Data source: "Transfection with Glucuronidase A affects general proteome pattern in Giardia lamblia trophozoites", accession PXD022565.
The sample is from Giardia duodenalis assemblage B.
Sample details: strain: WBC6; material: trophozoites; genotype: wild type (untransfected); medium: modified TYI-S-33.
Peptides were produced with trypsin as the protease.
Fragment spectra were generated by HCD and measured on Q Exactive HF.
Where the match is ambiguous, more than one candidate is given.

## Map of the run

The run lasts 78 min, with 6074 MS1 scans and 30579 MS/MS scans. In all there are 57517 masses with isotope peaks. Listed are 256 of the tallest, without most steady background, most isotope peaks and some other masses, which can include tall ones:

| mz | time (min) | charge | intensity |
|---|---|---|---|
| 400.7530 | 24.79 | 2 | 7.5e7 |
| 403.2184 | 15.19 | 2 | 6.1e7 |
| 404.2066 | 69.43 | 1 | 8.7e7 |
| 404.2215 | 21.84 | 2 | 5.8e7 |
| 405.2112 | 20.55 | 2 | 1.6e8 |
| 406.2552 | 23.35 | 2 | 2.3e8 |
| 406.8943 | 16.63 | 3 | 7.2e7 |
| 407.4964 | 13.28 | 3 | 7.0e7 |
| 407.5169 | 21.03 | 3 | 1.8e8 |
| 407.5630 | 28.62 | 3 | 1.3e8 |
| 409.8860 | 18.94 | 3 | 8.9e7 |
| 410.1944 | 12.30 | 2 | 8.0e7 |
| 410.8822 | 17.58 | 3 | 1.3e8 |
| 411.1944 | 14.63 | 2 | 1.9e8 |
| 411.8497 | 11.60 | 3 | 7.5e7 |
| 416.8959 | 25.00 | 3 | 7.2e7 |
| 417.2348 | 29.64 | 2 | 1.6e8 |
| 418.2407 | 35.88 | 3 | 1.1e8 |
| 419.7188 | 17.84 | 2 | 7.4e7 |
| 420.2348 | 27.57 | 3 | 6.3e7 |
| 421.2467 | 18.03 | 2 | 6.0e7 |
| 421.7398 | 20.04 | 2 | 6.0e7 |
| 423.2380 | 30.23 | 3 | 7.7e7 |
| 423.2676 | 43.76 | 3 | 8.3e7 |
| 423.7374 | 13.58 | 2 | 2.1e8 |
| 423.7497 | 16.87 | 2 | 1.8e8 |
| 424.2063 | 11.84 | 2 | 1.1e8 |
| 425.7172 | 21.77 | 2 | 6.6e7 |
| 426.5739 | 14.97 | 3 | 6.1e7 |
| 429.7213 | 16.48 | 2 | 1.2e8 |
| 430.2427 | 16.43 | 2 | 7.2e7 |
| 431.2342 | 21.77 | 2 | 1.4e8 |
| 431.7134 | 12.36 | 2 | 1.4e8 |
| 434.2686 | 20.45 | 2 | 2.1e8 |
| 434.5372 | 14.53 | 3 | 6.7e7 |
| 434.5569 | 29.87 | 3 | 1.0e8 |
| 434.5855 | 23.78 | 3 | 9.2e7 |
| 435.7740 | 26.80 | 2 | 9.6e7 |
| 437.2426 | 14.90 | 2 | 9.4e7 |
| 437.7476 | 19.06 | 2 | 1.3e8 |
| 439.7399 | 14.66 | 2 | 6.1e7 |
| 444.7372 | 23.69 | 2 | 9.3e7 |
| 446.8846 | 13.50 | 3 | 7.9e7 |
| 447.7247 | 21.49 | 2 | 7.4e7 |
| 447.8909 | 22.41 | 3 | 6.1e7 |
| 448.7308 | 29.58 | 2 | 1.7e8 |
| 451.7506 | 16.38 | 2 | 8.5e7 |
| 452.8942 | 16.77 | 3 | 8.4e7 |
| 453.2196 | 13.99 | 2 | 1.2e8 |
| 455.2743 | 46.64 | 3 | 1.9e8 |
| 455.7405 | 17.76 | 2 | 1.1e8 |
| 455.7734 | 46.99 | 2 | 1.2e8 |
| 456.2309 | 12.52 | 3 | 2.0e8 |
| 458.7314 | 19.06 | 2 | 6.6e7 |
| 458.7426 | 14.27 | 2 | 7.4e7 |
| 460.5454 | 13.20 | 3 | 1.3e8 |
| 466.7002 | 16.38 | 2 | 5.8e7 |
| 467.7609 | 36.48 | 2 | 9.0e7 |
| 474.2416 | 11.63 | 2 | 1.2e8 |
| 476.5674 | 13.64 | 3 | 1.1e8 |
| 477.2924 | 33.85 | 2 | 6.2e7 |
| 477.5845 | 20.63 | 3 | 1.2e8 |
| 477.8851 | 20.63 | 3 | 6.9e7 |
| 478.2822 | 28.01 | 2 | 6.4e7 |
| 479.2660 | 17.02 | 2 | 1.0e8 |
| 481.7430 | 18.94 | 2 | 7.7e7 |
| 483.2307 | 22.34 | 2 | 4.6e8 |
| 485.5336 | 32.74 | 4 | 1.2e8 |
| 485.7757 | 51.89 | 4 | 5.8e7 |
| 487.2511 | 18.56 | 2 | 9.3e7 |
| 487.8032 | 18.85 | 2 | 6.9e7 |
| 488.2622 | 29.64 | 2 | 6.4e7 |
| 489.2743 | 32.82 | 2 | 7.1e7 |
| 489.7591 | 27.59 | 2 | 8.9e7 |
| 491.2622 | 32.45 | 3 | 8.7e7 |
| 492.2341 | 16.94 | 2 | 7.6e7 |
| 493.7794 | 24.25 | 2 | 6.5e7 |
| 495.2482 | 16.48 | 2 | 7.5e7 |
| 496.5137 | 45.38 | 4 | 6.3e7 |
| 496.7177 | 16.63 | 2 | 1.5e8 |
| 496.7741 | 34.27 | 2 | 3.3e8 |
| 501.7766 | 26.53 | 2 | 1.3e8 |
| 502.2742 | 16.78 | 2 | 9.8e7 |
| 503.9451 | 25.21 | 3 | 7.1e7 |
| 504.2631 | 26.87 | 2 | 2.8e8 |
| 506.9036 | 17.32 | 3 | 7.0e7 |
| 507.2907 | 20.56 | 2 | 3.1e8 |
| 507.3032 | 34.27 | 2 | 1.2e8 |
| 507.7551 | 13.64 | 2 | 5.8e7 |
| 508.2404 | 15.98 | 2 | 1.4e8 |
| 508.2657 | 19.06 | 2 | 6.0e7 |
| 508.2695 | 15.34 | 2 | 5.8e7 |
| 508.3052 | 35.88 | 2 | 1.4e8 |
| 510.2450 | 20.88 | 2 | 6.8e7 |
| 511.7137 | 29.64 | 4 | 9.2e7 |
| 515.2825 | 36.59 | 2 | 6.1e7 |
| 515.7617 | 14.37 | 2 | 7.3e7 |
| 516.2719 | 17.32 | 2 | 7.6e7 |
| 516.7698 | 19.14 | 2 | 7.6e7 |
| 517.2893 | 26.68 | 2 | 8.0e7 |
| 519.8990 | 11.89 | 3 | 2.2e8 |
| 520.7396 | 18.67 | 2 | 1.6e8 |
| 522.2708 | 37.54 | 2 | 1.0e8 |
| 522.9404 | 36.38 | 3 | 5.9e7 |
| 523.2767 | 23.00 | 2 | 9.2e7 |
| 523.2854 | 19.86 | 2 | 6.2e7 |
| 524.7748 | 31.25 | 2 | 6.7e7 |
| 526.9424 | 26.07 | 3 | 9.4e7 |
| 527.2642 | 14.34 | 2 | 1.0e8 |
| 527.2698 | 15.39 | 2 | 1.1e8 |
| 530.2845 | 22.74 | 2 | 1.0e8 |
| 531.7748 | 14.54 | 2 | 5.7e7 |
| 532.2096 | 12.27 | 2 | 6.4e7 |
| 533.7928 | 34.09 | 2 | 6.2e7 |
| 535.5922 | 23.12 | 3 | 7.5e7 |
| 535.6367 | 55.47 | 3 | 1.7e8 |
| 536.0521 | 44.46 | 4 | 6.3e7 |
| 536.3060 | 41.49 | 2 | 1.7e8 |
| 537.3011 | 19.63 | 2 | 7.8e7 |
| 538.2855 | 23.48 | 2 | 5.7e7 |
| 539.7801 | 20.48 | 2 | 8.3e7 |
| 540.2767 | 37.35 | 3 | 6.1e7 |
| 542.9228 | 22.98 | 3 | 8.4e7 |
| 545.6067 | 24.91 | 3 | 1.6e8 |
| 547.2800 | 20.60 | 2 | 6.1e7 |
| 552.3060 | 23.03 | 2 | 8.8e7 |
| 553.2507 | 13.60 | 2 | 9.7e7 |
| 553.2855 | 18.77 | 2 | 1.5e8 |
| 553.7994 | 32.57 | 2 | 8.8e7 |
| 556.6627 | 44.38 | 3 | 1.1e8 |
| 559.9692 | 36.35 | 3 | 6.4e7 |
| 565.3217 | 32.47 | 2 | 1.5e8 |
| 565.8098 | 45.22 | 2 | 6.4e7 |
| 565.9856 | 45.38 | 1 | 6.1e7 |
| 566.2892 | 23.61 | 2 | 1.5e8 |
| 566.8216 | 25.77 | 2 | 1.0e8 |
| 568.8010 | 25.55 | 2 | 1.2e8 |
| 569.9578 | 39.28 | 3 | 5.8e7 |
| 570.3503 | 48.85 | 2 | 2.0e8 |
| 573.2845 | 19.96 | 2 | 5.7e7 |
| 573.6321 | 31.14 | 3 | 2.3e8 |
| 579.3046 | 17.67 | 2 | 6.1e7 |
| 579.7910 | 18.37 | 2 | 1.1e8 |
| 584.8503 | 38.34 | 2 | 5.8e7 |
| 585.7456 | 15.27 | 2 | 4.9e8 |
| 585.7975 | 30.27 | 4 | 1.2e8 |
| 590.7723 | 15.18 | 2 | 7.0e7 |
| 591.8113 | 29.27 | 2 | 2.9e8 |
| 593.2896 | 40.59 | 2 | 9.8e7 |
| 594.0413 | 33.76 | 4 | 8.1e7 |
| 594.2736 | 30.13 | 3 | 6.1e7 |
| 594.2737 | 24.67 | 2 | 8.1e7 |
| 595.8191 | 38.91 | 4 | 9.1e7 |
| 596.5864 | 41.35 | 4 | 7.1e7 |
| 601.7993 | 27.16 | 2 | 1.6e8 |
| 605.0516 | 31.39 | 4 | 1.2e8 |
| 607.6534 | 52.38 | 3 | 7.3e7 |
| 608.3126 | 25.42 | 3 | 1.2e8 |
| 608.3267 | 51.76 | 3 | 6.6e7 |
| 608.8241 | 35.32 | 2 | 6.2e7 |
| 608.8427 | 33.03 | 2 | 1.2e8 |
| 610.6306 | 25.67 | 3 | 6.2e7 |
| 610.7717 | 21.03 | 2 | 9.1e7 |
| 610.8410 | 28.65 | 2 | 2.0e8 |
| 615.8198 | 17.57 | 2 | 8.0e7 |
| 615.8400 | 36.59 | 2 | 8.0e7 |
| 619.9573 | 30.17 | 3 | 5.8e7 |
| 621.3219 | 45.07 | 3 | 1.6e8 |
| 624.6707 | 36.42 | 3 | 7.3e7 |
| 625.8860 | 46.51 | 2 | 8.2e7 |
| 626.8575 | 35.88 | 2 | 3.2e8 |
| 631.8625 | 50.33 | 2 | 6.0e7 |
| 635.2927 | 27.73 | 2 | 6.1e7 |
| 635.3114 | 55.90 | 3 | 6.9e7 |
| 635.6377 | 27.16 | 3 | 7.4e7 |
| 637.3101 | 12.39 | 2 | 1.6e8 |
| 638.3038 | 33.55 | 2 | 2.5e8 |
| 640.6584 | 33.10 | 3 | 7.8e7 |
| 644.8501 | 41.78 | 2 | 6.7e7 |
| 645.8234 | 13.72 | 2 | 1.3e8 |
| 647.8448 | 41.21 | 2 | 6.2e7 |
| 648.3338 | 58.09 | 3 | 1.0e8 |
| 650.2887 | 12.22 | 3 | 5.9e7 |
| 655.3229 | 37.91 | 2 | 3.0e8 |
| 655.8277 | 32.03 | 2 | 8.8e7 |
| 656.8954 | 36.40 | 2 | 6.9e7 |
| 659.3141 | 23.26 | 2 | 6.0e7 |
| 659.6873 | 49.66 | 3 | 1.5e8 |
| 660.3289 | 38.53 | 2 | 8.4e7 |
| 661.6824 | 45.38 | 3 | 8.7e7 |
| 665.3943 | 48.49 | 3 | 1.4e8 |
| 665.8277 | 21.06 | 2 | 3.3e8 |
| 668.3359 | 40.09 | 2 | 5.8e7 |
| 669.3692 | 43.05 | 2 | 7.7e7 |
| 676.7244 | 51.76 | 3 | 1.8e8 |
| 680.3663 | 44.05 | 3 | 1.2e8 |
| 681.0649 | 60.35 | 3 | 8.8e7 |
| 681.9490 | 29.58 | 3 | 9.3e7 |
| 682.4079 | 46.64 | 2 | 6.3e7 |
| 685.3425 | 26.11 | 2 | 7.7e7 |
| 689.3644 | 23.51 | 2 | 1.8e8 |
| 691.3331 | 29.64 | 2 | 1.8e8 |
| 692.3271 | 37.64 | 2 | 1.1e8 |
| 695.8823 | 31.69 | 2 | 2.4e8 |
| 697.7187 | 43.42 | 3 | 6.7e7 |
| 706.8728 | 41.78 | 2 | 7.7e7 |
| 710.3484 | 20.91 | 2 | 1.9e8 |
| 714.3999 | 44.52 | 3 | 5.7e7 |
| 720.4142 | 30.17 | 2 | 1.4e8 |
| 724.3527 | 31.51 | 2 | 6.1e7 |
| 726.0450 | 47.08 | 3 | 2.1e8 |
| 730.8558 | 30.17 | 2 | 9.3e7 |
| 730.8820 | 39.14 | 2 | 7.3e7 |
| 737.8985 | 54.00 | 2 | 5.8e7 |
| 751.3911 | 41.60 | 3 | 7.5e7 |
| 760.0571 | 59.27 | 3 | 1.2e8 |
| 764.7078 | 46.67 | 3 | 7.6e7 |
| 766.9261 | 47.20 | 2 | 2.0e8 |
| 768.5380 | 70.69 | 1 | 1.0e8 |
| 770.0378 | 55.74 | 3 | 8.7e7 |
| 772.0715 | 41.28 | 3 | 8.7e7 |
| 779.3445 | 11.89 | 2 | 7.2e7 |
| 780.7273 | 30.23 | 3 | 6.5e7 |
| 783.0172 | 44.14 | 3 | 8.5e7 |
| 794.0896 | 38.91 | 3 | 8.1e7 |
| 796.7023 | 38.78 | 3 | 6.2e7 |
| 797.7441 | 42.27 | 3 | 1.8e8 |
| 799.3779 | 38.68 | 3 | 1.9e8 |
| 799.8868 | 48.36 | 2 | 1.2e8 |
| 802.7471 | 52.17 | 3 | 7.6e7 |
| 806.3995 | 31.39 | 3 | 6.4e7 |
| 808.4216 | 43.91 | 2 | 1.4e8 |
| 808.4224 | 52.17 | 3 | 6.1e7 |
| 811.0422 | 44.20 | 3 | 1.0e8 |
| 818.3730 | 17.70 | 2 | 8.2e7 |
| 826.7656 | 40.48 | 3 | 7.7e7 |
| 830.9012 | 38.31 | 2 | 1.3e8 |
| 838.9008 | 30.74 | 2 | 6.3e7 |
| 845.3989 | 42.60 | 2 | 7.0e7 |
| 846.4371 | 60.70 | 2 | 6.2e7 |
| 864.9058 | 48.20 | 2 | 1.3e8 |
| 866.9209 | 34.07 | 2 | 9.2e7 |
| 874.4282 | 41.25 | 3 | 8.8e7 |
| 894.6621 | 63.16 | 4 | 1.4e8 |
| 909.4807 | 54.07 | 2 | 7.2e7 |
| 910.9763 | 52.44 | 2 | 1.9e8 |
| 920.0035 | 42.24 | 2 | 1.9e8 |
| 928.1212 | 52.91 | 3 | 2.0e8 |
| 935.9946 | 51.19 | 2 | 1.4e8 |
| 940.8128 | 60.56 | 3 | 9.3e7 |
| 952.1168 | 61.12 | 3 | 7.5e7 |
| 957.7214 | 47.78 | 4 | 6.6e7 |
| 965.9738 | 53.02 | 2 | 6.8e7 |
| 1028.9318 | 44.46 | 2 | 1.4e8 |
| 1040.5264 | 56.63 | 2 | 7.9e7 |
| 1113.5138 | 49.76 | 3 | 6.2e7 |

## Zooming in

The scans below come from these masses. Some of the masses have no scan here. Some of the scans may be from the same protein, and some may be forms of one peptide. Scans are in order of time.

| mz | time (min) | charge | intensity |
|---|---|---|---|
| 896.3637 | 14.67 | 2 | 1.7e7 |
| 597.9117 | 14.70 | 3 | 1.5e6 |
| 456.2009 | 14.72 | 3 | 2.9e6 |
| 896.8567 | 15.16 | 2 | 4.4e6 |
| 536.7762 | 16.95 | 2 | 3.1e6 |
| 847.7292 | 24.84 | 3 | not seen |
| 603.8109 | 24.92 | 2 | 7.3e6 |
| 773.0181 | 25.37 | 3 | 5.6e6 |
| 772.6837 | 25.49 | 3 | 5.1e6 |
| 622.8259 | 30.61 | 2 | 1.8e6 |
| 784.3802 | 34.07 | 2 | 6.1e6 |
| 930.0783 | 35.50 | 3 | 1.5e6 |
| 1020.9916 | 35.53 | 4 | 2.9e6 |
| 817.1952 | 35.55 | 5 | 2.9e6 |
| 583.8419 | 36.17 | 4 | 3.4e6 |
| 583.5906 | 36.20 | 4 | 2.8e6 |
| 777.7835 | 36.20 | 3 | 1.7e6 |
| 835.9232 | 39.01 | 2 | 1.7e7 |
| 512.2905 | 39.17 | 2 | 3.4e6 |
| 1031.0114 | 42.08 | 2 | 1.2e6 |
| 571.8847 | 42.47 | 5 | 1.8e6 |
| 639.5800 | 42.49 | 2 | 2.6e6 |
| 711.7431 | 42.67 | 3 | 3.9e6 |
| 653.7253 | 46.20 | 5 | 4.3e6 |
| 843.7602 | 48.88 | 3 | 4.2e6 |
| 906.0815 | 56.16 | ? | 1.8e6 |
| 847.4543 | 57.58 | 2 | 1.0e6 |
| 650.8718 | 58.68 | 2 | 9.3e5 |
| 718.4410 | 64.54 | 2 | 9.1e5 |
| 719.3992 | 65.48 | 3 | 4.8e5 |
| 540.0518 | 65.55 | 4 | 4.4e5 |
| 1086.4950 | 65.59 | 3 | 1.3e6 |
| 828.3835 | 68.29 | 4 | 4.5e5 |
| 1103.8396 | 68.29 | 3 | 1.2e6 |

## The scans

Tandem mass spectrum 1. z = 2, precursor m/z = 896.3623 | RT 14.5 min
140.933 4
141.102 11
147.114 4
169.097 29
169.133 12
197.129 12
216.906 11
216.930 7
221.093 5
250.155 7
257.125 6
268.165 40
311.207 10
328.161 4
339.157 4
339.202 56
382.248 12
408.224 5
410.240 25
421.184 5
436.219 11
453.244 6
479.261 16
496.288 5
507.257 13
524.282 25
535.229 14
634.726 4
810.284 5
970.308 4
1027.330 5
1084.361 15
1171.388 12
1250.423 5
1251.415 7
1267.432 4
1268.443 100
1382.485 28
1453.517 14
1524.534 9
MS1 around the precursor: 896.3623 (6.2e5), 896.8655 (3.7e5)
Best hit: APVAANPSGGC(cam)C(cam)DNGGC(cam)K (confidence 0.99)
Fragment matches: a2 141.102, y1 147.114, b2 169.097, PV-CO internal 169.133, PV internal 197.129, b3-H2O 250.155, AAN internal 257.125, b3 268.165, a4 311.207, b4 339.202, b5 410.240, y4 421.184, PVAAN internal 453.244, a6 496.288, b6-NH3 507.257, b6 524.282, y5 535.229, y12^2 634.726, y7 810.284, y8 970.308, y9 1027.330, y10 1084.361, y11 1171.388, y12-H2O 1250.423, y12-NH3 1251.415, y12 1268.443, y13 1382.485, y14 1453.517

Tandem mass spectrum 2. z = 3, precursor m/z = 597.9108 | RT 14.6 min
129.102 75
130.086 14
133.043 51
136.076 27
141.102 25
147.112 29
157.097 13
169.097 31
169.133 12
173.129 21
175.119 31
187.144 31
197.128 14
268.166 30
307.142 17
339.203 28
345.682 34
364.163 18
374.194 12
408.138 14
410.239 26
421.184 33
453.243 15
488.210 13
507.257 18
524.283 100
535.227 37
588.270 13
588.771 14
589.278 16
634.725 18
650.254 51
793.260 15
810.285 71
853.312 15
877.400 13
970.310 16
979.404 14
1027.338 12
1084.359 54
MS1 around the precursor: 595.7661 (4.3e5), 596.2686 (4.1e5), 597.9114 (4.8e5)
The same neutral mass as scan 1, at another charge and at about the same time. The peaks in common include scan 1's y1, y4, y5, y7, y8, y9, y10 and y12^2.
Best hit: APVAANPSGGC(cam)C(cam)DNGGC(cam)K (confidence 0.99)
Fragment matches: y1-H2O 129.102, y1-NH3 130.086, imm(C(cam)) 133.043, a2 141.102, y1 147.112, b2 169.097, PV-CO internal 169.133, PV internal 197.128, b3 268.166, y2 307.142, b4 339.203, y3 364.163, b5 410.239, y4 421.184, PVAAN internal 453.243, b6-NH3 507.257, b6 524.283, y5 535.227, y12^2 634.725, y6 650.254, y7-NH3 793.260, y7 810.285, y8 970.310, y9 1027.338, y10 1084.359

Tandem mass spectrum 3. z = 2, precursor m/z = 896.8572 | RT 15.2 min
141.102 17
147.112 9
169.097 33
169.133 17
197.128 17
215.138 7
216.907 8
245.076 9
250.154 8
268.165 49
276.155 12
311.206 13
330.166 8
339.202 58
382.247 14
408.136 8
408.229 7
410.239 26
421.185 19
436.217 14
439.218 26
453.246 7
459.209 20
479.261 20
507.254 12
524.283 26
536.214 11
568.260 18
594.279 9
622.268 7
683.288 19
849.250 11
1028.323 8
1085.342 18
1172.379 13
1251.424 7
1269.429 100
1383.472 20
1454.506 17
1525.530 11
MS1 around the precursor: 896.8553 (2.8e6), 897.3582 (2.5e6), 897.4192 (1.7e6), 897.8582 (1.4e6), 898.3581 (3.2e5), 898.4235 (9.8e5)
Compared with scan 2, the neutral mass is about 0.99 Da heavier. Shared peaks include scan 2's b2, b3, b4, b5, b6, y1 and y4. Moved by the same mass: that scan's y5 to 536.214, y9 to 1028.323, y10 to 1085.342.
Best hit: APVAANPSGGC(cam)C(cam)DN(deam)GGC(cam)K (confidence 0.99)
Fragment matches: a2 141.102, y1 147.112, b2 169.097, PV-CO internal 169.133, PV internal 197.128, b3-H2O 250.154, b3 268.165, a4 311.206, b4 339.202, a5 382.247, b5 410.239, y4 421.185, PVAAN internal 453.246, b6-NH3 507.254, b6 524.283, y5 536.214, y9 1028.323, y10 1085.342, y11 1172.379, y12-H2O 1251.424, y12 1269.429, y13 1383.472, y14 1454.506

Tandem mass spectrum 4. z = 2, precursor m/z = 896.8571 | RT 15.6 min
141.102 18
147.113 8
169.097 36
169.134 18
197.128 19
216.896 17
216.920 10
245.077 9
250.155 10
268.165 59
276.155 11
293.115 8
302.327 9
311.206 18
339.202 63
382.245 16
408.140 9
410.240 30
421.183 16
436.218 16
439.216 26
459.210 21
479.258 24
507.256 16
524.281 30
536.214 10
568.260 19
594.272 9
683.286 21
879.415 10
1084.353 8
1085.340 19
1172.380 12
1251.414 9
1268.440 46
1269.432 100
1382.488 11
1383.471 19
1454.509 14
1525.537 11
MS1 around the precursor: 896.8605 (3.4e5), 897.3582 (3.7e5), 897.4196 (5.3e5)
The same precursor as scan 3 and at about the same time. Shared peaks include scan 3's y1, y4, y5, y10, y11, y12, y13 and y14.
Best hit: APVAANPSGGC(cam)C(cam)DN(deam)GGC(cam)K (confidence 0.99)
Fragment matches: a2 141.102, y1 147.113, b2 169.097, PV-CO internal 169.134, PV internal 197.128, b3-H2O 250.155, b3 268.165, a4 311.206, b4 339.202, a5 382.245, b5 410.240, y4 421.183, b6-NH3 507.256, b6 524.281, y5 536.214, y10 1085.340, y11 1172.380, y12-H2O 1251.414, y12 1269.432, y13 1383.471, y14 1454.509, y15 1525.537

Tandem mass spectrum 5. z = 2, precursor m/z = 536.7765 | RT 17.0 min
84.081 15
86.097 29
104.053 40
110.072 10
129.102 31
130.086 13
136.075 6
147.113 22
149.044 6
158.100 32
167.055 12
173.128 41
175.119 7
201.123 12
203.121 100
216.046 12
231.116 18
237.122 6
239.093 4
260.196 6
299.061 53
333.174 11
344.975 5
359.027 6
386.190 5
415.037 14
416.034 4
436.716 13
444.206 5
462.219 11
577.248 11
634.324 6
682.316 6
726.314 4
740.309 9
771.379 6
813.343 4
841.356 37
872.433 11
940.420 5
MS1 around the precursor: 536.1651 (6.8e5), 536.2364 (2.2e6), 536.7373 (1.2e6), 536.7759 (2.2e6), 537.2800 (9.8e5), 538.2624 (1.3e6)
Best hit: SITHNEMLK (confidence 0.99)
Fragment matches: imm(K-NH3) 84.081, imm(L/I) 86.097, imm(M) 104.053, imm(H) 110.072, y1-H2O 129.102, y1-NH3 130.086, y1 147.113, a2 173.128, b2 201.123, y2 260.196, y6^2 386.190, y7^2 436.716, y5 634.324, b6 682.316, y6 771.379, b7 813.343, y7 872.433
Probably co-isolated: MVTYDEGEK, 2+, precursor 536.24. Ions: b2 231.116, y3 333.174, y4 462.219, y5 577.248, y6 740.309, y7 841.356, y8 940.420

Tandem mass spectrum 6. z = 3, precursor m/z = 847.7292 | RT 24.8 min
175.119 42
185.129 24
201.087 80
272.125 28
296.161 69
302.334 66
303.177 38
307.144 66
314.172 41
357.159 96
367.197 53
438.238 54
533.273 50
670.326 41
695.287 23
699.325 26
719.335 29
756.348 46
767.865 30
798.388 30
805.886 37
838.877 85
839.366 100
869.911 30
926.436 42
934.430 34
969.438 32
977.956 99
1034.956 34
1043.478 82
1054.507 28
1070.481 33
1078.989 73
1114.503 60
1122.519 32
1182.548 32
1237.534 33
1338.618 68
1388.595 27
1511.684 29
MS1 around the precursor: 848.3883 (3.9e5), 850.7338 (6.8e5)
Best hit: EALAAMSEQVNSQQQQQHTEQR (confidence 0.99)
Fragment matches: y1 175.119, AL internal 185.129, b2 201.087, b3-H2O 296.161, y2 303.177, b3 314.172, b4-H2O 367.197, b5-H2O 438.238, y4 533.273, y5 670.326, y11^2 699.325, y12^2 756.348, y6 798.388, y13^2 805.886, y14^2 869.911, y7 926.436, y15^2 934.430, y16-NH3^2 969.438, y16^2 977.956, y17-NH3^2 1034.956, y17^2 1043.478, y8 1054.507, y18-NH3^2 1070.481, y18^2 1078.989, y19^2 1114.503, y9 1182.548, y12 1511.684

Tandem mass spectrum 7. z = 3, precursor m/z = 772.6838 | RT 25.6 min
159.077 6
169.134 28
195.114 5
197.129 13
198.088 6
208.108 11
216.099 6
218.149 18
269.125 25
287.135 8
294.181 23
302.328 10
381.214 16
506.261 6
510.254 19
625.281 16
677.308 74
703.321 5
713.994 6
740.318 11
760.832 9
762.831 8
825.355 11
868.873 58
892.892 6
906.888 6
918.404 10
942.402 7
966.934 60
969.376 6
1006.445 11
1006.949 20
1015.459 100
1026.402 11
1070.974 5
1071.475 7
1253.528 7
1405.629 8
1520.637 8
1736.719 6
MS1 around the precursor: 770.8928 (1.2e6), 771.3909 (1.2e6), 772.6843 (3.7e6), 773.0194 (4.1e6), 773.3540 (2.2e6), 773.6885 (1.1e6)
Best hit: ASQPPVPDRDNLGNDDDEYAK (confidence 0.99)
Fragment matches: b2 159.077, PV-CO internal 169.134, PP internal 195.114, PV internal 197.129, SQ-H2O internal 198.088, SQ internal 216.099, y2 218.149, b3-H2O 269.125, b3 287.135, PPV internal 294.181, y3 381.214, PPVPD internal 506.261, y4 510.254, y5 625.281, y18^3 677.308, y6 740.318, y13^2 762.831, y15^2 868.873, y16^2 918.404, y17^2 966.934, y8 969.376, y18-H2O^2 1006.445, y18-NH3^2 1006.949, y18^2 1015.459, y9 1026.402, y19-NH3^2 1070.974, y19-NH3^2 iso1 1071.475, y11 1253.528, y15 1736.719

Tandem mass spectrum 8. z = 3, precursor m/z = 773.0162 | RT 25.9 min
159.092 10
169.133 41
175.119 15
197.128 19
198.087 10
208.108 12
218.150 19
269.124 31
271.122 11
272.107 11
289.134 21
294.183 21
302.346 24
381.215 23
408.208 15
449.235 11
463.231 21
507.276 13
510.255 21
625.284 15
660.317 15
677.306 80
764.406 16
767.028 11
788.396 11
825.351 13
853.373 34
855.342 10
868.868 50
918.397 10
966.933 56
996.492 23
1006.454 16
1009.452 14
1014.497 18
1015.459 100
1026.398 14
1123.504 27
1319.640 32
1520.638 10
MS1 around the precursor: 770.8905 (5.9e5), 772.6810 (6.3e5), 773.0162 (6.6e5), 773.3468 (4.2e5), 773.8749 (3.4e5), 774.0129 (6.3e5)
Best hit: ASQPPVPDRDNLGNDDDEYAK as its M+1 isotope (confidence 0.99)
Fragment matches: PV-CO internal 169.133, PV internal 197.128, y2 218.150, b3-H2O 269.124, PPV internal 294.183, y3 381.215, b5-H2O 463.231, y4 510.255, y5 625.284, y18^3 677.306, y7 855.342, y15^2 868.868, y16^2 918.397, y17^2 966.933, y18-H2O^2 1006.454, y18^2 1015.459, y9 1026.398

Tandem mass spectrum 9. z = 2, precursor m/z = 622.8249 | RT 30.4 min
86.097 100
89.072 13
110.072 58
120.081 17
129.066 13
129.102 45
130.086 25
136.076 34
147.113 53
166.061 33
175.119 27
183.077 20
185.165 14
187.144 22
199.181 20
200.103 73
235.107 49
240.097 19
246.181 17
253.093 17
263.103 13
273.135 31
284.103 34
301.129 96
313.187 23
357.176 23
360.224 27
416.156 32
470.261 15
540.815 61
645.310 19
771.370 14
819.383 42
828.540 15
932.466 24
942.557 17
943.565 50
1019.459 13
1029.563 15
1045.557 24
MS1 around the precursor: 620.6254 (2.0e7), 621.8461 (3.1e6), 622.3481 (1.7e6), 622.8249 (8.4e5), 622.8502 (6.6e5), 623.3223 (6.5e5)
Best hit: AQLITEDDLAR (confidence 0.90)
Fragment matches: imm(L/I) 86.097, y1 175.119, b2-NH3 183.077, b2 200.103, b3 313.187, y7 819.383, y8 932.466, y9 1045.557

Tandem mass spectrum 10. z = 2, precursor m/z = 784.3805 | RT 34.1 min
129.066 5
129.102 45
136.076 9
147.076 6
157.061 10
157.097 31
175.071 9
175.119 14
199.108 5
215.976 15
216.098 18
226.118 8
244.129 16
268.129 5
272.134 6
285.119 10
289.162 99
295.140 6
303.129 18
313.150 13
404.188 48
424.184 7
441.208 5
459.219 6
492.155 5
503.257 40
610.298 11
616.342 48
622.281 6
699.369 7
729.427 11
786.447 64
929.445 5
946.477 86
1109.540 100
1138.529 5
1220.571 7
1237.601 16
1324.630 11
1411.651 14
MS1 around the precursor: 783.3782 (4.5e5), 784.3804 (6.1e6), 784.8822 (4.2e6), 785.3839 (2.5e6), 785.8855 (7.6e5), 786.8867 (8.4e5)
Best hit: GVSSQYC(cam)GLLVDNR (confidence 0.99)
Fragment matches: a2 129.102, imm(Y) 136.076, SS-CO internal 147.076, SS-H2O internal 157.061, b2 157.097, SS internal 175.071, y1 175.119, SQ internal 216.098, b3-H2O 226.118, b3 244.129, y2-NH3 272.134, SSQ-H2O internal 285.119, y2 289.162, SSQ internal 303.129, b4-H2O 313.150, y3 404.188, b5-H2O 441.208, b5 459.219, y4 503.257, y10-H2O^2 610.298, y5 616.342, b6 622.281, y6 729.427, y7 786.447, y8-NH3 929.445, y8 946.477, y9 1109.540, y10-NH3 1220.571, y10 1237.601, y11 1324.630, y12 1411.651

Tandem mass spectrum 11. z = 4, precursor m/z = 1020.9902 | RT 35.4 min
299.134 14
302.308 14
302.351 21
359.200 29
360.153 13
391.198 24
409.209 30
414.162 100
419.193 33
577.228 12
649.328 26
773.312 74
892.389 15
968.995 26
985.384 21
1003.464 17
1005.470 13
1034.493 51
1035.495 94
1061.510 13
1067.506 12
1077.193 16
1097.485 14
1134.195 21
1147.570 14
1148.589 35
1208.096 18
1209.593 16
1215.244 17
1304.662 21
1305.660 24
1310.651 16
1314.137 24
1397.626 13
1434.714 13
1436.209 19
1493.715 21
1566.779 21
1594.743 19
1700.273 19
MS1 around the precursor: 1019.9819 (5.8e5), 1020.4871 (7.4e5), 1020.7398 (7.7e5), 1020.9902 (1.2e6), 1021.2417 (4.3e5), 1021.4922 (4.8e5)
Best hit: ATTYPNSDPFDPDARPTSHQAPSTTITSLNHQGTIDPK as its M+2 isotope (confidence 0.40); ATTYPNSDPFDPDARPTSHQ(deam)APSTTITSLNHQGTIDPK as its M+1 isotope (confidence 0.10); ATTYPNSDPFDPDARPTSHQAPSTTITSLN(deam)HQGTIDPK as its M+1 isotope (confidence 0.05)
Fragment matches, taking the likeliest candidate: b4-H2O 419.193, y30^3 1077.193, y12 1310.651, y29^2 1566.779

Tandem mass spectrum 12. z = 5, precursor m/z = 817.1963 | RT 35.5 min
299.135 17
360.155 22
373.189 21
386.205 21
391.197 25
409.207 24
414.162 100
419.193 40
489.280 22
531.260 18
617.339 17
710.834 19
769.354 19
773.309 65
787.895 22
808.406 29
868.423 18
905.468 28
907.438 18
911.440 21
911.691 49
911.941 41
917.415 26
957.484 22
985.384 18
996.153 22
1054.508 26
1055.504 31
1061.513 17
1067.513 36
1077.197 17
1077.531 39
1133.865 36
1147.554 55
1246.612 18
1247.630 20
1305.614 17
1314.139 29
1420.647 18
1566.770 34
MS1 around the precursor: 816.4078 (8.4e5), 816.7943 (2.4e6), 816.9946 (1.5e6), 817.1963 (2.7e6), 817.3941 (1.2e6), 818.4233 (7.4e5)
Best hit: ATTYPNSDPFDPDARPTSHQAPSTTITSLNHQGTIDPK as its M+3 isotope (confidence 0.55)
Fragment matches: b4-H2O 419.193, y17^2 905.468, y27^3 957.484, y30^3 1077.197, y30^3 iso1 1077.531, y29^2 1566.770

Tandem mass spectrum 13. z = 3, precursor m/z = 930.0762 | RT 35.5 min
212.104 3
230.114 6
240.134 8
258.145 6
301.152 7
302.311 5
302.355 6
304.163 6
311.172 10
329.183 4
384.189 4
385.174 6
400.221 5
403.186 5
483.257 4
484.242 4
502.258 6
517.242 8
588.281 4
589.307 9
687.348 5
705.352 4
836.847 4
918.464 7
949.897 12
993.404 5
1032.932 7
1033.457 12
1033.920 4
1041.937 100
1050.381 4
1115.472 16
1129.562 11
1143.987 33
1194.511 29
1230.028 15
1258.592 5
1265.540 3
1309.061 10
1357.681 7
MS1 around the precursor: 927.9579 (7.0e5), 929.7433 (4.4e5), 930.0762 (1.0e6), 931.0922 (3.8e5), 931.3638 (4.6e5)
Best hit: AVSAATGFPSPESC(cam)NYDDITDREER as its M+1 isotope (confidence 0.99)
Fragment matches: SAA-H2O internal 212.104, SAA internal 230.114, b3-H2O 240.134, b3 258.145, AATG internal 301.152, y2 304.163, b4-H2O 311.172, b4 329.183, b5 400.221, b6-H2O 483.257, y8^2 517.242, y4 589.307, b8-H2O 687.348, b8 705.352, y13^2 836.847, y7 918.464, y15^2 949.897, y16^2 993.404, y17-H2O^2 1032.932, y17^2 1041.937, y18^2 1115.472, y19^2 1143.987, y20^2 1194.511, y21^2 1230.028, y22^2 1265.540, y23^2 1309.061

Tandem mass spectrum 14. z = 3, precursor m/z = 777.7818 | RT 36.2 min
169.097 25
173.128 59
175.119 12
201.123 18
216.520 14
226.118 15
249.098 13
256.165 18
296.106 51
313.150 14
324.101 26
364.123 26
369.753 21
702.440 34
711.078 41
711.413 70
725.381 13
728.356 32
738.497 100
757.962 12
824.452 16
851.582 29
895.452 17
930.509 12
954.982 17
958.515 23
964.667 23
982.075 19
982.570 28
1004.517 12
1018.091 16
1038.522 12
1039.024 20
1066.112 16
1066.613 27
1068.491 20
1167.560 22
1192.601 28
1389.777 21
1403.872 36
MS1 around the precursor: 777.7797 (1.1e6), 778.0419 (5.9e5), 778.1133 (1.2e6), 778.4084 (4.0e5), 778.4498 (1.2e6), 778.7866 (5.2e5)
Best hit: TVPAGSSSLQPDGAVILPIKKPR (confidence 0.90)
Fragment matches: a2 173.128, y1 175.119, b2 201.123, PAG internal 226.118, PAGS internal 313.150, y6^2 369.753, y13^2 702.440, y21^3 711.078, y21^3 iso1 711.413, y6 738.497, y14-NH3^2 757.962, y7 851.582, y8 964.667, y19^2 982.075, y19^2 iso1 982.570, y21^2 1066.112, y21^2 iso1 1066.613, y13 1403.872

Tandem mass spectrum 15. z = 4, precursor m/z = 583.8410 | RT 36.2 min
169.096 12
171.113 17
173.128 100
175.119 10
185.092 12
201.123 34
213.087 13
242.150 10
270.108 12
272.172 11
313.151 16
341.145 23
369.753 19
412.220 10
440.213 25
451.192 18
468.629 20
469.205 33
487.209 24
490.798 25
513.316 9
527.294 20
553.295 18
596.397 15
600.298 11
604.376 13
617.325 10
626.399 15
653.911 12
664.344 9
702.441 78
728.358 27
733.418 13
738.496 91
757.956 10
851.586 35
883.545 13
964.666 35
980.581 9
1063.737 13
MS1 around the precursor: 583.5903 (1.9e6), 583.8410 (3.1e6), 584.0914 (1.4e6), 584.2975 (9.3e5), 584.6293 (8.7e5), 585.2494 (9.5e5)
Best hit: TVPAGSSSLQPDGAVILPIKKPR as its M+1 isotope (confidence 0.99)
Fragment matches: PA internal 169.096, AV internal 171.113, a2 173.128, y1 175.119, PD-CO internal 185.092, b2 201.123, PD internal 213.087, LQ internal 242.150, PDG internal 270.108, y2 272.172, PAGS internal 313.151, QPD internal 341.145, y6^2 369.753, PDGAV internal 440.213, y13^3 468.629, PDGAVI internal 553.295, y11^2 596.397, b7 600.298, y12^2 653.911, y13^2 702.441, y6 738.496, y14-NH3^2 757.956, y7 851.586, y8 964.666, y9 1063.737

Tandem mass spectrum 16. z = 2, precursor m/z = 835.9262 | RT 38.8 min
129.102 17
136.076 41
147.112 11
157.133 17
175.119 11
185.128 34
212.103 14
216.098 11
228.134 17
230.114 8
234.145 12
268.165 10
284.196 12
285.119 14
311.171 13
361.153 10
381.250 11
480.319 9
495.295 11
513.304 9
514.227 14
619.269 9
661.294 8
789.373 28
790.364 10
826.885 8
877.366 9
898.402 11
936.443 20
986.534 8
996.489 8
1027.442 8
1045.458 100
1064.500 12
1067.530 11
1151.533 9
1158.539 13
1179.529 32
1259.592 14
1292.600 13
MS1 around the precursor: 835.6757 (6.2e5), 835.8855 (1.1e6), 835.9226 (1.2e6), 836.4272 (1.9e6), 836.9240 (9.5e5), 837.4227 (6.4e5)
Best hit: ALVQTLPASEFTQHE (confidence 0.99)
Fragment matches: a2 157.133, b2 185.128, QT-H2O internal 212.103, VQ internal 228.134, QT internal 230.114, b3 284.196, y2 285.119, b5-H2O 495.295, b5 513.304, y4 514.227, y5 661.294, y7 877.366, y9-H2O 1027.442, y9 1045.458, y10 1158.539, y11 1259.592
Probably co-isolated: GASYIDQFGIEDEAR, 2+, precursor 835.89. Ions: y1 175.119, b3 216.098, y5 619.269, y7 789.373, y8 936.443, y9 1064.500, y10 1179.529

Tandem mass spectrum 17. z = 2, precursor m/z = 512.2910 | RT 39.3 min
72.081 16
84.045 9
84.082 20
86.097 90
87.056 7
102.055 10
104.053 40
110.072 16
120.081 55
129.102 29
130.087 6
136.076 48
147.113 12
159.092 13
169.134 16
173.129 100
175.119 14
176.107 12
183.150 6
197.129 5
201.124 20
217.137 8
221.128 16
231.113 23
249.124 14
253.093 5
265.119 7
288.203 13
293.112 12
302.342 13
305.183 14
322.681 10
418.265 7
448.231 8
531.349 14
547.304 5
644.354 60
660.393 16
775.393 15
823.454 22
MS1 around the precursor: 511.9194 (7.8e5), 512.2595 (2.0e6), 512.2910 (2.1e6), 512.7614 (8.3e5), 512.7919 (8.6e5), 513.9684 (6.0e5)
Best hit: SLYEILSAK (confidence 0.99)
Fragment matches: imm(E-H2O) 84.045, imm(K-NH3) 84.082, imm(L/I) 86.097, imm(E) 102.055, y1-H2O 129.102, y1-NH3 130.087, imm(Y) 136.076, y1 147.113, a2 173.129, b2 201.124, YE-CO internal 265.119, YE internal 293.112, y3 305.183, y4 418.265, y5 531.349, y6 660.393, y7 823.454
Probably co-isolated: FTMPVLC(cam)R, 2+, precursor 512.26. Ions: y1 175.119, b2 249.124, y3 448.231, y4 547.304, y5 644.354, y6 775.393

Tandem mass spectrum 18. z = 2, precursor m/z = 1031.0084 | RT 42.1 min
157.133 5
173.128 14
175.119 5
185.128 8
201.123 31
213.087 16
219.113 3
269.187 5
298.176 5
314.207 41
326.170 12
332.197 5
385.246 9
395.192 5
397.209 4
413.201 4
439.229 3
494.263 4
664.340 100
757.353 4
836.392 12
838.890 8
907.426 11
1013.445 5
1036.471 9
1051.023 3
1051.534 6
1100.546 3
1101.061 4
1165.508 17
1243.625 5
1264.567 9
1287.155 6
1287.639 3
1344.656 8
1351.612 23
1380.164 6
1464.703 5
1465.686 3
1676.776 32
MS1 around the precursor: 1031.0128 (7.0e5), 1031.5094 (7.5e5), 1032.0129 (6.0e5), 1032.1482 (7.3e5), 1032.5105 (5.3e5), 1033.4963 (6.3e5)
Best hit: SLIAPDISVEEAGDPGATYR (confidence 0.50); SLLAPDISVEEAGDPGATYR (confidence 0.50)
Fragment matches, taking the likeliest candidate: IA-CO internal 157.133, a2 173.128, y1 175.119, IA internal 185.128, b2 201.123, PD internal 213.087, b3 314.207, PDI internal 326.170, b4 385.246, IAPD internal 397.209, PDIS internal 413.201, y3 439.229, y6 664.340, y8 836.392, y16^2 838.890, y9 907.426, y10 1036.471, y11 1165.508, y13 1351.612, y14 1464.703, y16 1676.776

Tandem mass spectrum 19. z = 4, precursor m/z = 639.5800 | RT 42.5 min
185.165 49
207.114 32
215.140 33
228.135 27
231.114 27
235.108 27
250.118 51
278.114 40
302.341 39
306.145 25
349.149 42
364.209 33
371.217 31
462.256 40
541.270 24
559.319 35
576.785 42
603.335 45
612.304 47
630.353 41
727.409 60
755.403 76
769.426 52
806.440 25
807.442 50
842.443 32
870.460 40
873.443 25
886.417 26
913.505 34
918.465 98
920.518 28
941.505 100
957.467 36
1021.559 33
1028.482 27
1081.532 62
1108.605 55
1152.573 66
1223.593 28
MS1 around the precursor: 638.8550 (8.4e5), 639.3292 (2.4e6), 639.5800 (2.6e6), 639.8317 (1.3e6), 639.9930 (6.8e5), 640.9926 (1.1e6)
Best hit: IVDRDGLTALNYAAYYGHVESVK as its M+1 isotope (confidence 0.90)
Fragment matches: a2 185.165, YA-CO internal 207.114, LT internal 215.140, LN internal 228.135, YA internal 235.108, NY-CO internal 250.118, NY internal 278.114, YAA internal 306.145, NYA internal 349.149, y4 462.256, y9^2 541.270, y10^2 576.785, y11^2 612.304, y7 755.403, b7 769.426, b8 870.460, a9 913.505, y8 918.465, b9 941.505, y9 1081.532, y10 1152.573, y11 1223.593

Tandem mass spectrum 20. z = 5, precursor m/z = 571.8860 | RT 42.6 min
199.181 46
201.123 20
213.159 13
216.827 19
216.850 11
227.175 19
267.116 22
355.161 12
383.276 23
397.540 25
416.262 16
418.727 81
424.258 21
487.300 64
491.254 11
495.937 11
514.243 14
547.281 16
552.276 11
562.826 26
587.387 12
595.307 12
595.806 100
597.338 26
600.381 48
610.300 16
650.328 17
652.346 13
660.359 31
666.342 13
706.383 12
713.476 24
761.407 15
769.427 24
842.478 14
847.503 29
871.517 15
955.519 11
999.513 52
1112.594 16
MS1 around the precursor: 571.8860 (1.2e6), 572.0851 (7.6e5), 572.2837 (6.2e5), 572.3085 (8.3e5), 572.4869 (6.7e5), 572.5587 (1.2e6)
Best hit: MDLHLPEAMGASEAVLPAADPAEAHRR (confidence 0.60)
Fragment matches: PAAD internal 355.161, y11^3 397.540, y7^2 418.727, y10^2 547.281, y11^2 595.806, b5 610.300, y19^3 650.328, y12^2 652.346
Probably co-isolated: RILPSSDTELLAQLR, 3+, precursor 571.33. Ions: b3 383.276, y3 416.262, y4 487.300, y5 600.381, b9 999.513, b10 1112.594

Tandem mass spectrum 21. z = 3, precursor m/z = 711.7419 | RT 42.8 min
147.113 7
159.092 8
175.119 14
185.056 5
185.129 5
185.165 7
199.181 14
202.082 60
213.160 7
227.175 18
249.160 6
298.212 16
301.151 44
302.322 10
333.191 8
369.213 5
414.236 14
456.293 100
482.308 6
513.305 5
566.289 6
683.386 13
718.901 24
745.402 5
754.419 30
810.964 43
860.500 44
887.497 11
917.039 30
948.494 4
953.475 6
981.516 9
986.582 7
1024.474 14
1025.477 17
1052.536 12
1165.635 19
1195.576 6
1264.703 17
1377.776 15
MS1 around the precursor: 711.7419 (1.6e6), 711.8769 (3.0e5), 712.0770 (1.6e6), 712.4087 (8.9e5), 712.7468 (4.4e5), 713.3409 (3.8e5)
Best hit: SNVIVLAATNRPNVIDPALR (confidence 0.99)
Fragment matches: y1 175.119, b2-NH3 185.056, LA internal 185.129, VI-CO internal 185.165, b2 202.082, VI internal 213.160, b3 301.151, b4 414.236, y4 456.293, b5 513.305, y12^2 683.386, y13^2 718.901, y14^2 754.419, y15^2 810.964, y16^2 860.500, y17^2 917.039, y11 1264.703

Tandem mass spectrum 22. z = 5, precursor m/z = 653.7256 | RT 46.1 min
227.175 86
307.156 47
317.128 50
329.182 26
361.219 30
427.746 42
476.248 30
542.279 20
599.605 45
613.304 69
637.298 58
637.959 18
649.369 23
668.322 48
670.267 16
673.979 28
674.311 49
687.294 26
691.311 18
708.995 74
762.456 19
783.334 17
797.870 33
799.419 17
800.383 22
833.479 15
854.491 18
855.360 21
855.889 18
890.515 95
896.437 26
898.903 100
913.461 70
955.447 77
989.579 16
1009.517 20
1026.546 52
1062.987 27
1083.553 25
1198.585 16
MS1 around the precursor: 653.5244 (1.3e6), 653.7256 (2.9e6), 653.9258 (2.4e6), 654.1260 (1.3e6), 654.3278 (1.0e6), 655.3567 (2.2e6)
Best hit: ILISENENLISQLSDMQHDGGDLKHDVSR as its M+1 isotope (confidence 0.98)
Fragment matches: b2 227.175, y5^2 307.156, ISQ internal 329.182, y3 361.219, y7^2 427.746, y4 476.248, y10^2 542.279, y16^3 599.605, y5 613.304, y17^3 637.298, y12^2 668.322, y19^3 708.995, y14^2 797.870, b7 799.419, y7 854.491, b8-NH3 896.437, y16^2 898.903, b8 913.461, y17^2 955.447, b9-NH3 1009.517, b9 1026.546, y19^2 1062.987, y10 1083.553, y11 1198.585

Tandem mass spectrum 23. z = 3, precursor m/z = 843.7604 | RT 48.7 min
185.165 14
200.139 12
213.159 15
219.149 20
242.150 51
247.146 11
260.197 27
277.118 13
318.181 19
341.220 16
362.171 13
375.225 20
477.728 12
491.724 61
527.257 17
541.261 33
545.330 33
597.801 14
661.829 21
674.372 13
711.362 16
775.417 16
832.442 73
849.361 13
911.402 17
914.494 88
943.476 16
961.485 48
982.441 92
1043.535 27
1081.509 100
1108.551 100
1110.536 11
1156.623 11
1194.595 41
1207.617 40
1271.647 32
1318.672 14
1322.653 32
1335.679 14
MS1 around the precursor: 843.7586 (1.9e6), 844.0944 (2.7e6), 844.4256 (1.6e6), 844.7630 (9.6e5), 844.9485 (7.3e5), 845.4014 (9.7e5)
Best hit: VLEC(cam)HGSQAVLQVFEGTEGLDIK (confidence 0.99)
Fragment matches: a2 185.165, b2 213.159, VF-CO internal 219.149, LQ internal 242.150, VF internal 247.146, y2 260.197, FE internal 277.118, VLQ internal 341.220, y3 375.225, b9^2 491.724, b10^2 541.261, y5 545.330, b11^2 597.801, b12^2 661.829, y6 674.372, b13^2 711.362, y7 775.417, y8 832.442, b8 911.402, y9-H2O 943.476, y9 961.485, b9 982.441, b10 1081.509, y10 1108.551, b11 1194.595, y11 1207.617, b12 1322.653, y12 1335.679

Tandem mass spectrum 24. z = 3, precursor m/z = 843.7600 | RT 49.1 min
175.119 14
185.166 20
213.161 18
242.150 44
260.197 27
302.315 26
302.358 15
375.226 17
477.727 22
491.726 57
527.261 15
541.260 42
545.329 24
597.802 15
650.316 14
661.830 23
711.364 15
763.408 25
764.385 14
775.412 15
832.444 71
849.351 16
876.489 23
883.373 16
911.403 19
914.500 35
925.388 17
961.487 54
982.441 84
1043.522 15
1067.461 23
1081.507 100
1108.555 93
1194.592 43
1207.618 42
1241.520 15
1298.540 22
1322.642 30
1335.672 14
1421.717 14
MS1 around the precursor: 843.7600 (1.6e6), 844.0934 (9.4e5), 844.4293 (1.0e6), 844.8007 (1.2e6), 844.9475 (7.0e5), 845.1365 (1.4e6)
Same precursor as scan 23 and at about the same time. The peaks in common include scan 23's y3, y5, y7, y8, y9, y10, y11 and y12.
Best hit: VLEC(cam)HGSQAVLQVFEGTEGLDIK (confidence 0.99)
Fragment matches: a2 185.166, b2 213.161, LQ internal 242.150, y2 260.197, y3 375.226, b9^2 491.726, b10^2 541.260, y5 545.329, b11^2 597.802, b12^2 661.830, b13^2 711.364, y7 775.412, y8 832.444, b8 911.403, y9 961.487, b9 982.441, b10 1081.507, y10 1108.555, b11 1194.592, y11 1207.618, b12 1322.642, y12 1335.672, b13 1421.717

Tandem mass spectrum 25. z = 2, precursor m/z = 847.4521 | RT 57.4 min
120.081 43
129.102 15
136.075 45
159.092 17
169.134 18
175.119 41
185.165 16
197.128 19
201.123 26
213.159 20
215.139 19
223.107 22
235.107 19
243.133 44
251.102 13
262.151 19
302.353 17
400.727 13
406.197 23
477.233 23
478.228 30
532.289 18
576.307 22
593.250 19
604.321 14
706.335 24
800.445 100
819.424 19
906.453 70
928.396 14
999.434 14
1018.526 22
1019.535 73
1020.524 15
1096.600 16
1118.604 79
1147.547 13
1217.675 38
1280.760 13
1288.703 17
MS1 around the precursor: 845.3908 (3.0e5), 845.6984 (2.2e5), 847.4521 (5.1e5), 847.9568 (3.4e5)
Best hit: LEYAVVLSLIDSESR (confidence 0.99)
Fragment matches: imm(Y) 136.075, y1 175.119, VL-CO internal 185.165, LS internal 201.123, VL internal 213.159, a2 215.139, YA internal 235.107, b2 243.133, y2 262.151, b3 406.197, b4 477.233, y4 478.228, b5 576.307, y5 593.250, y6 706.335, y7 819.424, y8 906.453, y9 1019.535, y10 1118.604, y11 1217.675, y12 1288.703

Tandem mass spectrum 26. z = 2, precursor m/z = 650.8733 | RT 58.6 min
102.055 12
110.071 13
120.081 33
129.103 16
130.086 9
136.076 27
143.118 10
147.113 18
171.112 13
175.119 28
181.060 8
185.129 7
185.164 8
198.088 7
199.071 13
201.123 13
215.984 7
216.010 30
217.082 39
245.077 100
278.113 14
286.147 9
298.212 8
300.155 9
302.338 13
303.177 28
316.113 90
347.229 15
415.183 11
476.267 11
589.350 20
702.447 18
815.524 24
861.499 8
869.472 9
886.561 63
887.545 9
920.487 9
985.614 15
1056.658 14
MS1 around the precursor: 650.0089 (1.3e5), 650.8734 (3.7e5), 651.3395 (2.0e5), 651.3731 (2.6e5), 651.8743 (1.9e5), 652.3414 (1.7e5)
Best hit: DEAVALLLESLK (confidence 0.99)
Fragment matches: imm(E) 102.055, y1-H2O 129.103, y1-NH3 130.086, AV-CO internal 143.118, y1 147.113, AV internal 171.112, AL internal 185.129, SL internal 201.123, a2 217.082, b2 245.077, ALL internal 298.212, EAV internal 300.155, b3 316.113, y3 347.229, b4 415.183, y4 476.267, y5 589.350, y6 702.447, y7 815.524, y8 886.561, y10 1056.658

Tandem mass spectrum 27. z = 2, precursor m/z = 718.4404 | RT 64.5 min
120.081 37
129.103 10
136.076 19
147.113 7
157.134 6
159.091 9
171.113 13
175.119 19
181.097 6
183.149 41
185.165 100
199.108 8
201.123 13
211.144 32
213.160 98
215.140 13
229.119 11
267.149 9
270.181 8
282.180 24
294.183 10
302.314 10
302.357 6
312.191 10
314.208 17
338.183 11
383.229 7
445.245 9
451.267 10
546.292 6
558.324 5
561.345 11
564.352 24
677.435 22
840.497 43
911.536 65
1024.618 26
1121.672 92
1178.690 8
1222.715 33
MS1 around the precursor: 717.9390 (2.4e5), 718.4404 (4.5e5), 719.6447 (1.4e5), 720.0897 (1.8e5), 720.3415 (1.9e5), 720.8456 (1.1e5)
Best hit: VITPLAYILLYR as its M+1 isotope (confidence 0.99)
From: Ubiquitin carboxyl-terminal hydrolase (QR46_4224, A0A132NPB2)
Fragment matches: imm(Y) 136.076, TP-CO internal 171.113, y1 175.119, TP-H2O internal 181.097, PL-CO internal 183.149, a2 185.165, TP internal 199.108, PL internal 211.144, b2 213.160, IT internal 215.140, PLA internal 282.180, ITP-H2O internal 294.183, ITP internal 312.191, b3 314.208, y2 338.183, TPLA internal 383.229, PLAY internal 445.245, y3 451.267, y9^2 561.345, y4 564.352, y5 677.435, y6 840.497, y7 911.536, y8 1024.618, y9 1121.672, y10 1222.715

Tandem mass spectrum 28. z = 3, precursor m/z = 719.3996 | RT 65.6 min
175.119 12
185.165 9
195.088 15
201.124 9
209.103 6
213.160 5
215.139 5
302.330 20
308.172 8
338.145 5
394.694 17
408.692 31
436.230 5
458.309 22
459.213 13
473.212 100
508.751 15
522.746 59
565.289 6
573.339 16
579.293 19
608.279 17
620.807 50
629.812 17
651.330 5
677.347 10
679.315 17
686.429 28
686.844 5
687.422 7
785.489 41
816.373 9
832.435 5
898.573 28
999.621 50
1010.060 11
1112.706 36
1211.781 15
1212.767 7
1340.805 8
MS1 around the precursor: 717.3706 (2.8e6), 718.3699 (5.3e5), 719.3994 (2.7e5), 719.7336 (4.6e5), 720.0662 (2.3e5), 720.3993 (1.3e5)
Best hit: HGIQGDAHEVLTLVLDAVIR (confidence 0.99)
From: Ubiquitin carboxyl-terminal hydrolase (QR46_4224, A0A132NPB2)
Fragment matches: y1 175.119, VL-CO internal 185.165, b2 195.088, AH internal 209.103, VL internal 213.160, LT internal 215.139, b3 308.172, AHE internal 338.145, b8^2 408.692, b4 436.230, y4 458.309, b9^2 473.212, b10^2 522.746, y5 573.339, b11^2 579.293, b6 608.279, b12-H2O^2 620.807, b12^2 629.812, b13-H2O^2 677.347, b7 679.315, y7 785.489, b8 816.373, y8 898.573, y9 999.621, y19^2 1010.060, y10 1112.706, y11 1211.781, y12 1340.805

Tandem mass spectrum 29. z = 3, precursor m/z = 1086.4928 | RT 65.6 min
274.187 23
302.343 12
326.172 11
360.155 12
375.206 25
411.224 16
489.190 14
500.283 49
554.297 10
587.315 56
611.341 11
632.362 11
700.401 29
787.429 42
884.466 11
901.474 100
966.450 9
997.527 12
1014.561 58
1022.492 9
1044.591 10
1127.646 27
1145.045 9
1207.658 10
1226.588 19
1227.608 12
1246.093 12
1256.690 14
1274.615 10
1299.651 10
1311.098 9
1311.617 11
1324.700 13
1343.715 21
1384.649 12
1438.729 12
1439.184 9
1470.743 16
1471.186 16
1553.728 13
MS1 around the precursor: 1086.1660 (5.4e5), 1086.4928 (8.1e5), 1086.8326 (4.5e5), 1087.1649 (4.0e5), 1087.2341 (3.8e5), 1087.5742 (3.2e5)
Best hit: STGNEFMDSMLHGNMNFSELLNSLSPEVR as its M+1 isotope (confidence 0.90)
Fragment matches: y2 274.187, PEV internal 326.172, b4 360.155, b5 489.190, y4 500.283, y5 587.315, y6 700.401, y7 787.429, y8 901.474, y9-NH3 997.527, y9 1014.561, y18^2 1022.492, y10 1127.646, y11 1256.690, y23^2 1311.098, y12 1343.715, y24^2 1384.649

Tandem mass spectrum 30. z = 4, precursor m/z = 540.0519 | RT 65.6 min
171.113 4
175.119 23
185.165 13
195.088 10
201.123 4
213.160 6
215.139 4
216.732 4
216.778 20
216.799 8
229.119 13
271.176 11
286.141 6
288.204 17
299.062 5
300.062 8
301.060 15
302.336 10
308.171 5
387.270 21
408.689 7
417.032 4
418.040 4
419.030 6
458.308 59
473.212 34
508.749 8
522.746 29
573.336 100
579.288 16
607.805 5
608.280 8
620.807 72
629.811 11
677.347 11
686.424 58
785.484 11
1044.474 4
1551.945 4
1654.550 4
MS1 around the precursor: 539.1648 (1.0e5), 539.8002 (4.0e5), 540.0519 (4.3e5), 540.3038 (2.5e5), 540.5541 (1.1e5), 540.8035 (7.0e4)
Best hit: HGIQGDAHEVLTLVLDAVIR as its M+1 isotope (confidence 0.99)
From: Ubiquitin carboxyl-terminal hydrolase (QR46_4224, A0A132NPB2)
Fragment matches: GI internal 171.113, y1 175.119, VL-CO internal 185.165, b2 195.088, EV-CO internal 201.123, VL internal 213.160, LT internal 215.139, EV internal 229.119, y2-NH3 271.176, DAV internal 286.141, y2 288.204, b3 308.171, y3 387.270, b8^2 408.689, y4 458.308, b9^2 473.212, b10^2 522.746, y5 573.336, b11^2 579.288, b6 608.280, b12-H2O^2 620.807, b12^2 629.811, b13-H2O^2 677.347, y6 686.424, y7 785.484, b10 1044.474

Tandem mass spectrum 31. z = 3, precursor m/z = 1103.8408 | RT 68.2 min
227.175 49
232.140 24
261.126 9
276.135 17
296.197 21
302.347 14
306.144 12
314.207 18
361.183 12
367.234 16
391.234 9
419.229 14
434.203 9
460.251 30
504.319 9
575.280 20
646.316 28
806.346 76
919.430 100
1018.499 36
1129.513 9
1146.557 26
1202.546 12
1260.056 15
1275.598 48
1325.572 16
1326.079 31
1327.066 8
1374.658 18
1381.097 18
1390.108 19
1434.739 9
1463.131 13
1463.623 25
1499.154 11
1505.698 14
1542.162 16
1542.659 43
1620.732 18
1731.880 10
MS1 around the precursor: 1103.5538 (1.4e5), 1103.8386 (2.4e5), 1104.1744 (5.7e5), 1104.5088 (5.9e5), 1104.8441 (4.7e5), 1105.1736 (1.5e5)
Best hit: ILSAFQMDSYEEFKDMVEQVIC(cam)ADVEGR (confidence 0.99)
Fragment matches: b2 227.175, y2 232.140, FQ internal 276.135, b3-H2O 296.197, SAF internal 306.144, b3 314.207, y3 361.183, b4-H2O 367.234, LSAF internal 419.229, SAFQ internal 434.203, y4 460.251, y5 575.280, y6 646.316, y7 806.346, y8 919.430, y9 1018.499, y10 1146.557, y20^2 1202.546, y21^2 1260.056, y11 1275.598, y22^2 1325.572, y22^2 iso1 1326.079, y12 1374.658, y23-NH3^2 1381.097, y24^2 1463.131, y24^2 iso1 1463.623, y13 1505.698, y26^2 1542.162, y26^2 iso1 1542.659, y14 1620.732

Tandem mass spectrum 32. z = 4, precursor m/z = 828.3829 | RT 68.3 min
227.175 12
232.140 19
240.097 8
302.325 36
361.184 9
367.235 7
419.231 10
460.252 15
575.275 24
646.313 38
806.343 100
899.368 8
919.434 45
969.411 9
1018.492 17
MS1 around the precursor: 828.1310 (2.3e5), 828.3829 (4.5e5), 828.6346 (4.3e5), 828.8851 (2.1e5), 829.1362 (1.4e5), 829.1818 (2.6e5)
Best hit: ILSAFQMDSYEEFKDMVEQVIC(cam)ADVEGR as its M+1 isotope (confidence 0.85)
Fragment matches: b2 227.175, y2 232.140, y3 361.184, b4-H2O 367.235, LSAF internal 419.231, y4 460.252, y5 575.275, y6 646.313, y7 806.343, y8 919.434, y9 1018.492

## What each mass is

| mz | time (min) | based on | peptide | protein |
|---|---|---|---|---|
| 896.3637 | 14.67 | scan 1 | APVAANPSGGC(cam)C(cam)DNGGC(cam)K | - |
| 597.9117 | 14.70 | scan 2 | APVAANPSGGC(cam)C(cam)DNGGC(cam)K | - |
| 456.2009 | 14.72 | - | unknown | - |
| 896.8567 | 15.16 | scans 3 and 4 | APVAANPSGGC(cam)C(cam)DN(deam)GGC(cam)K | - |
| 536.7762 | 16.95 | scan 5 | SITHNEMLK | - |
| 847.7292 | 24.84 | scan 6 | EALAAMSEQVNSQQQQQHTEQR | - |
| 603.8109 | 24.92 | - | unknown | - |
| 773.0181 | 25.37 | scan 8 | ASQPPVPDRDNLGNDDDEYAK as its M+1 isotope | - |
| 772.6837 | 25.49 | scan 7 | ASQPPVPDRDNLGNDDDEYAK | - |
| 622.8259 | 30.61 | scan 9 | AQLITEDDLAR | - |
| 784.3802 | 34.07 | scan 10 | GVSSQYC(cam)GLLVDNR | - |
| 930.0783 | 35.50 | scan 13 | AVSAATGFPSPESC(cam)NYDDITDREER as its M+1 isotope | - |
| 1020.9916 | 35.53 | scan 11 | ATTYPNSDPFDPDARPTSHQAPSTTITSLNHQGTIDPK as its M+2 isotope (only a guess) | - |
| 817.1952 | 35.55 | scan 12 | ATTYPNSDPFDPDARPTSHQAPSTTITSLNHQGTIDPK as its M+3 isotope (uncertain) | - |
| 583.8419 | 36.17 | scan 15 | TVPAGSSSLQPDGAVILPIKKPR as its M+1 isotope | - |
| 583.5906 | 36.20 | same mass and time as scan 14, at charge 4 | TVPAGSSSLQPDGAVILPIKKPR | - |
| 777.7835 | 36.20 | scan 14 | TVPAGSSSLQPDGAVILPIKKPR | - |
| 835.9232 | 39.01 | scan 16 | ALVQTLPASEFTQHE | - |
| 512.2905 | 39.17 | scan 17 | SLYEILSAK | - |
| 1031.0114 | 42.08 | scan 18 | SLIAPDISVEEAGDPGATYR (I or L uncertain) | - |
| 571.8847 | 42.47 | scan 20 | MDLHLPEAMGASEAVLPAADPAEAHRR (uncertain) | - |
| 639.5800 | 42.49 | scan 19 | IVDRDGLTALNYAAYYGHVESVK as its M+1 isotope | - |
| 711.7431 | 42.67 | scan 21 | SNVIVLAATNRPNVIDPALR | - |
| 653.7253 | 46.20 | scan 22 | ILISENENLISQLSDMQHDGGDLKHDVSR as its M+1 isotope | - |
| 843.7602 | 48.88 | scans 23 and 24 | VLEC(cam)HGSQAVLQVFEGTEGLDIK | - |
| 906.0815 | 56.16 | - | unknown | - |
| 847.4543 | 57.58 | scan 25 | LEYAVVLSLIDSESR | - |
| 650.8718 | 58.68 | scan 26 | DEAVALLLESLK | - |
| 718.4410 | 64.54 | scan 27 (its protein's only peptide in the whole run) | VITPLAYILLYR as its M+1 isotope | Ubiquitin carboxyl-terminal hydrolase (A0A132NPB2) (rests on one peptide) |
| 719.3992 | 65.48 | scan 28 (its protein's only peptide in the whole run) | HGIQGDAHEVLTLVLDAVIR | Ubiquitin carboxyl-terminal hydrolase (A0A132NPB2) (rests on one peptide) |
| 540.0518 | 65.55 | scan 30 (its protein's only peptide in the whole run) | HGIQGDAHEVLTLVLDAVIR as its M+1 isotope | Ubiquitin carboxyl-terminal hydrolase (A0A132NPB2) (rests on one peptide) |
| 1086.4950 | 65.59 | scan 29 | STGNEFMDSMLHGNMNFSELLNSLSPEVR as its M+1 isotope | - |
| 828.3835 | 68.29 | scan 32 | ILSAFQMDSYEEFKDMVEQVIC(cam)ADVEGR as its M+1 isotope | - |
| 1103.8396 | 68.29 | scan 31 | ILSAFQMDSYEEFKDMVEQVIC(cam)ADVEGR | - |

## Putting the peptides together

- Scans 27, 28 and 30: 2 peptides of Ubiquitin carboxyl-terminal hydrolase (QR46_4224, A0A132NPB2). These scans cover residues 112-131 and 730-741 of its 811 residues.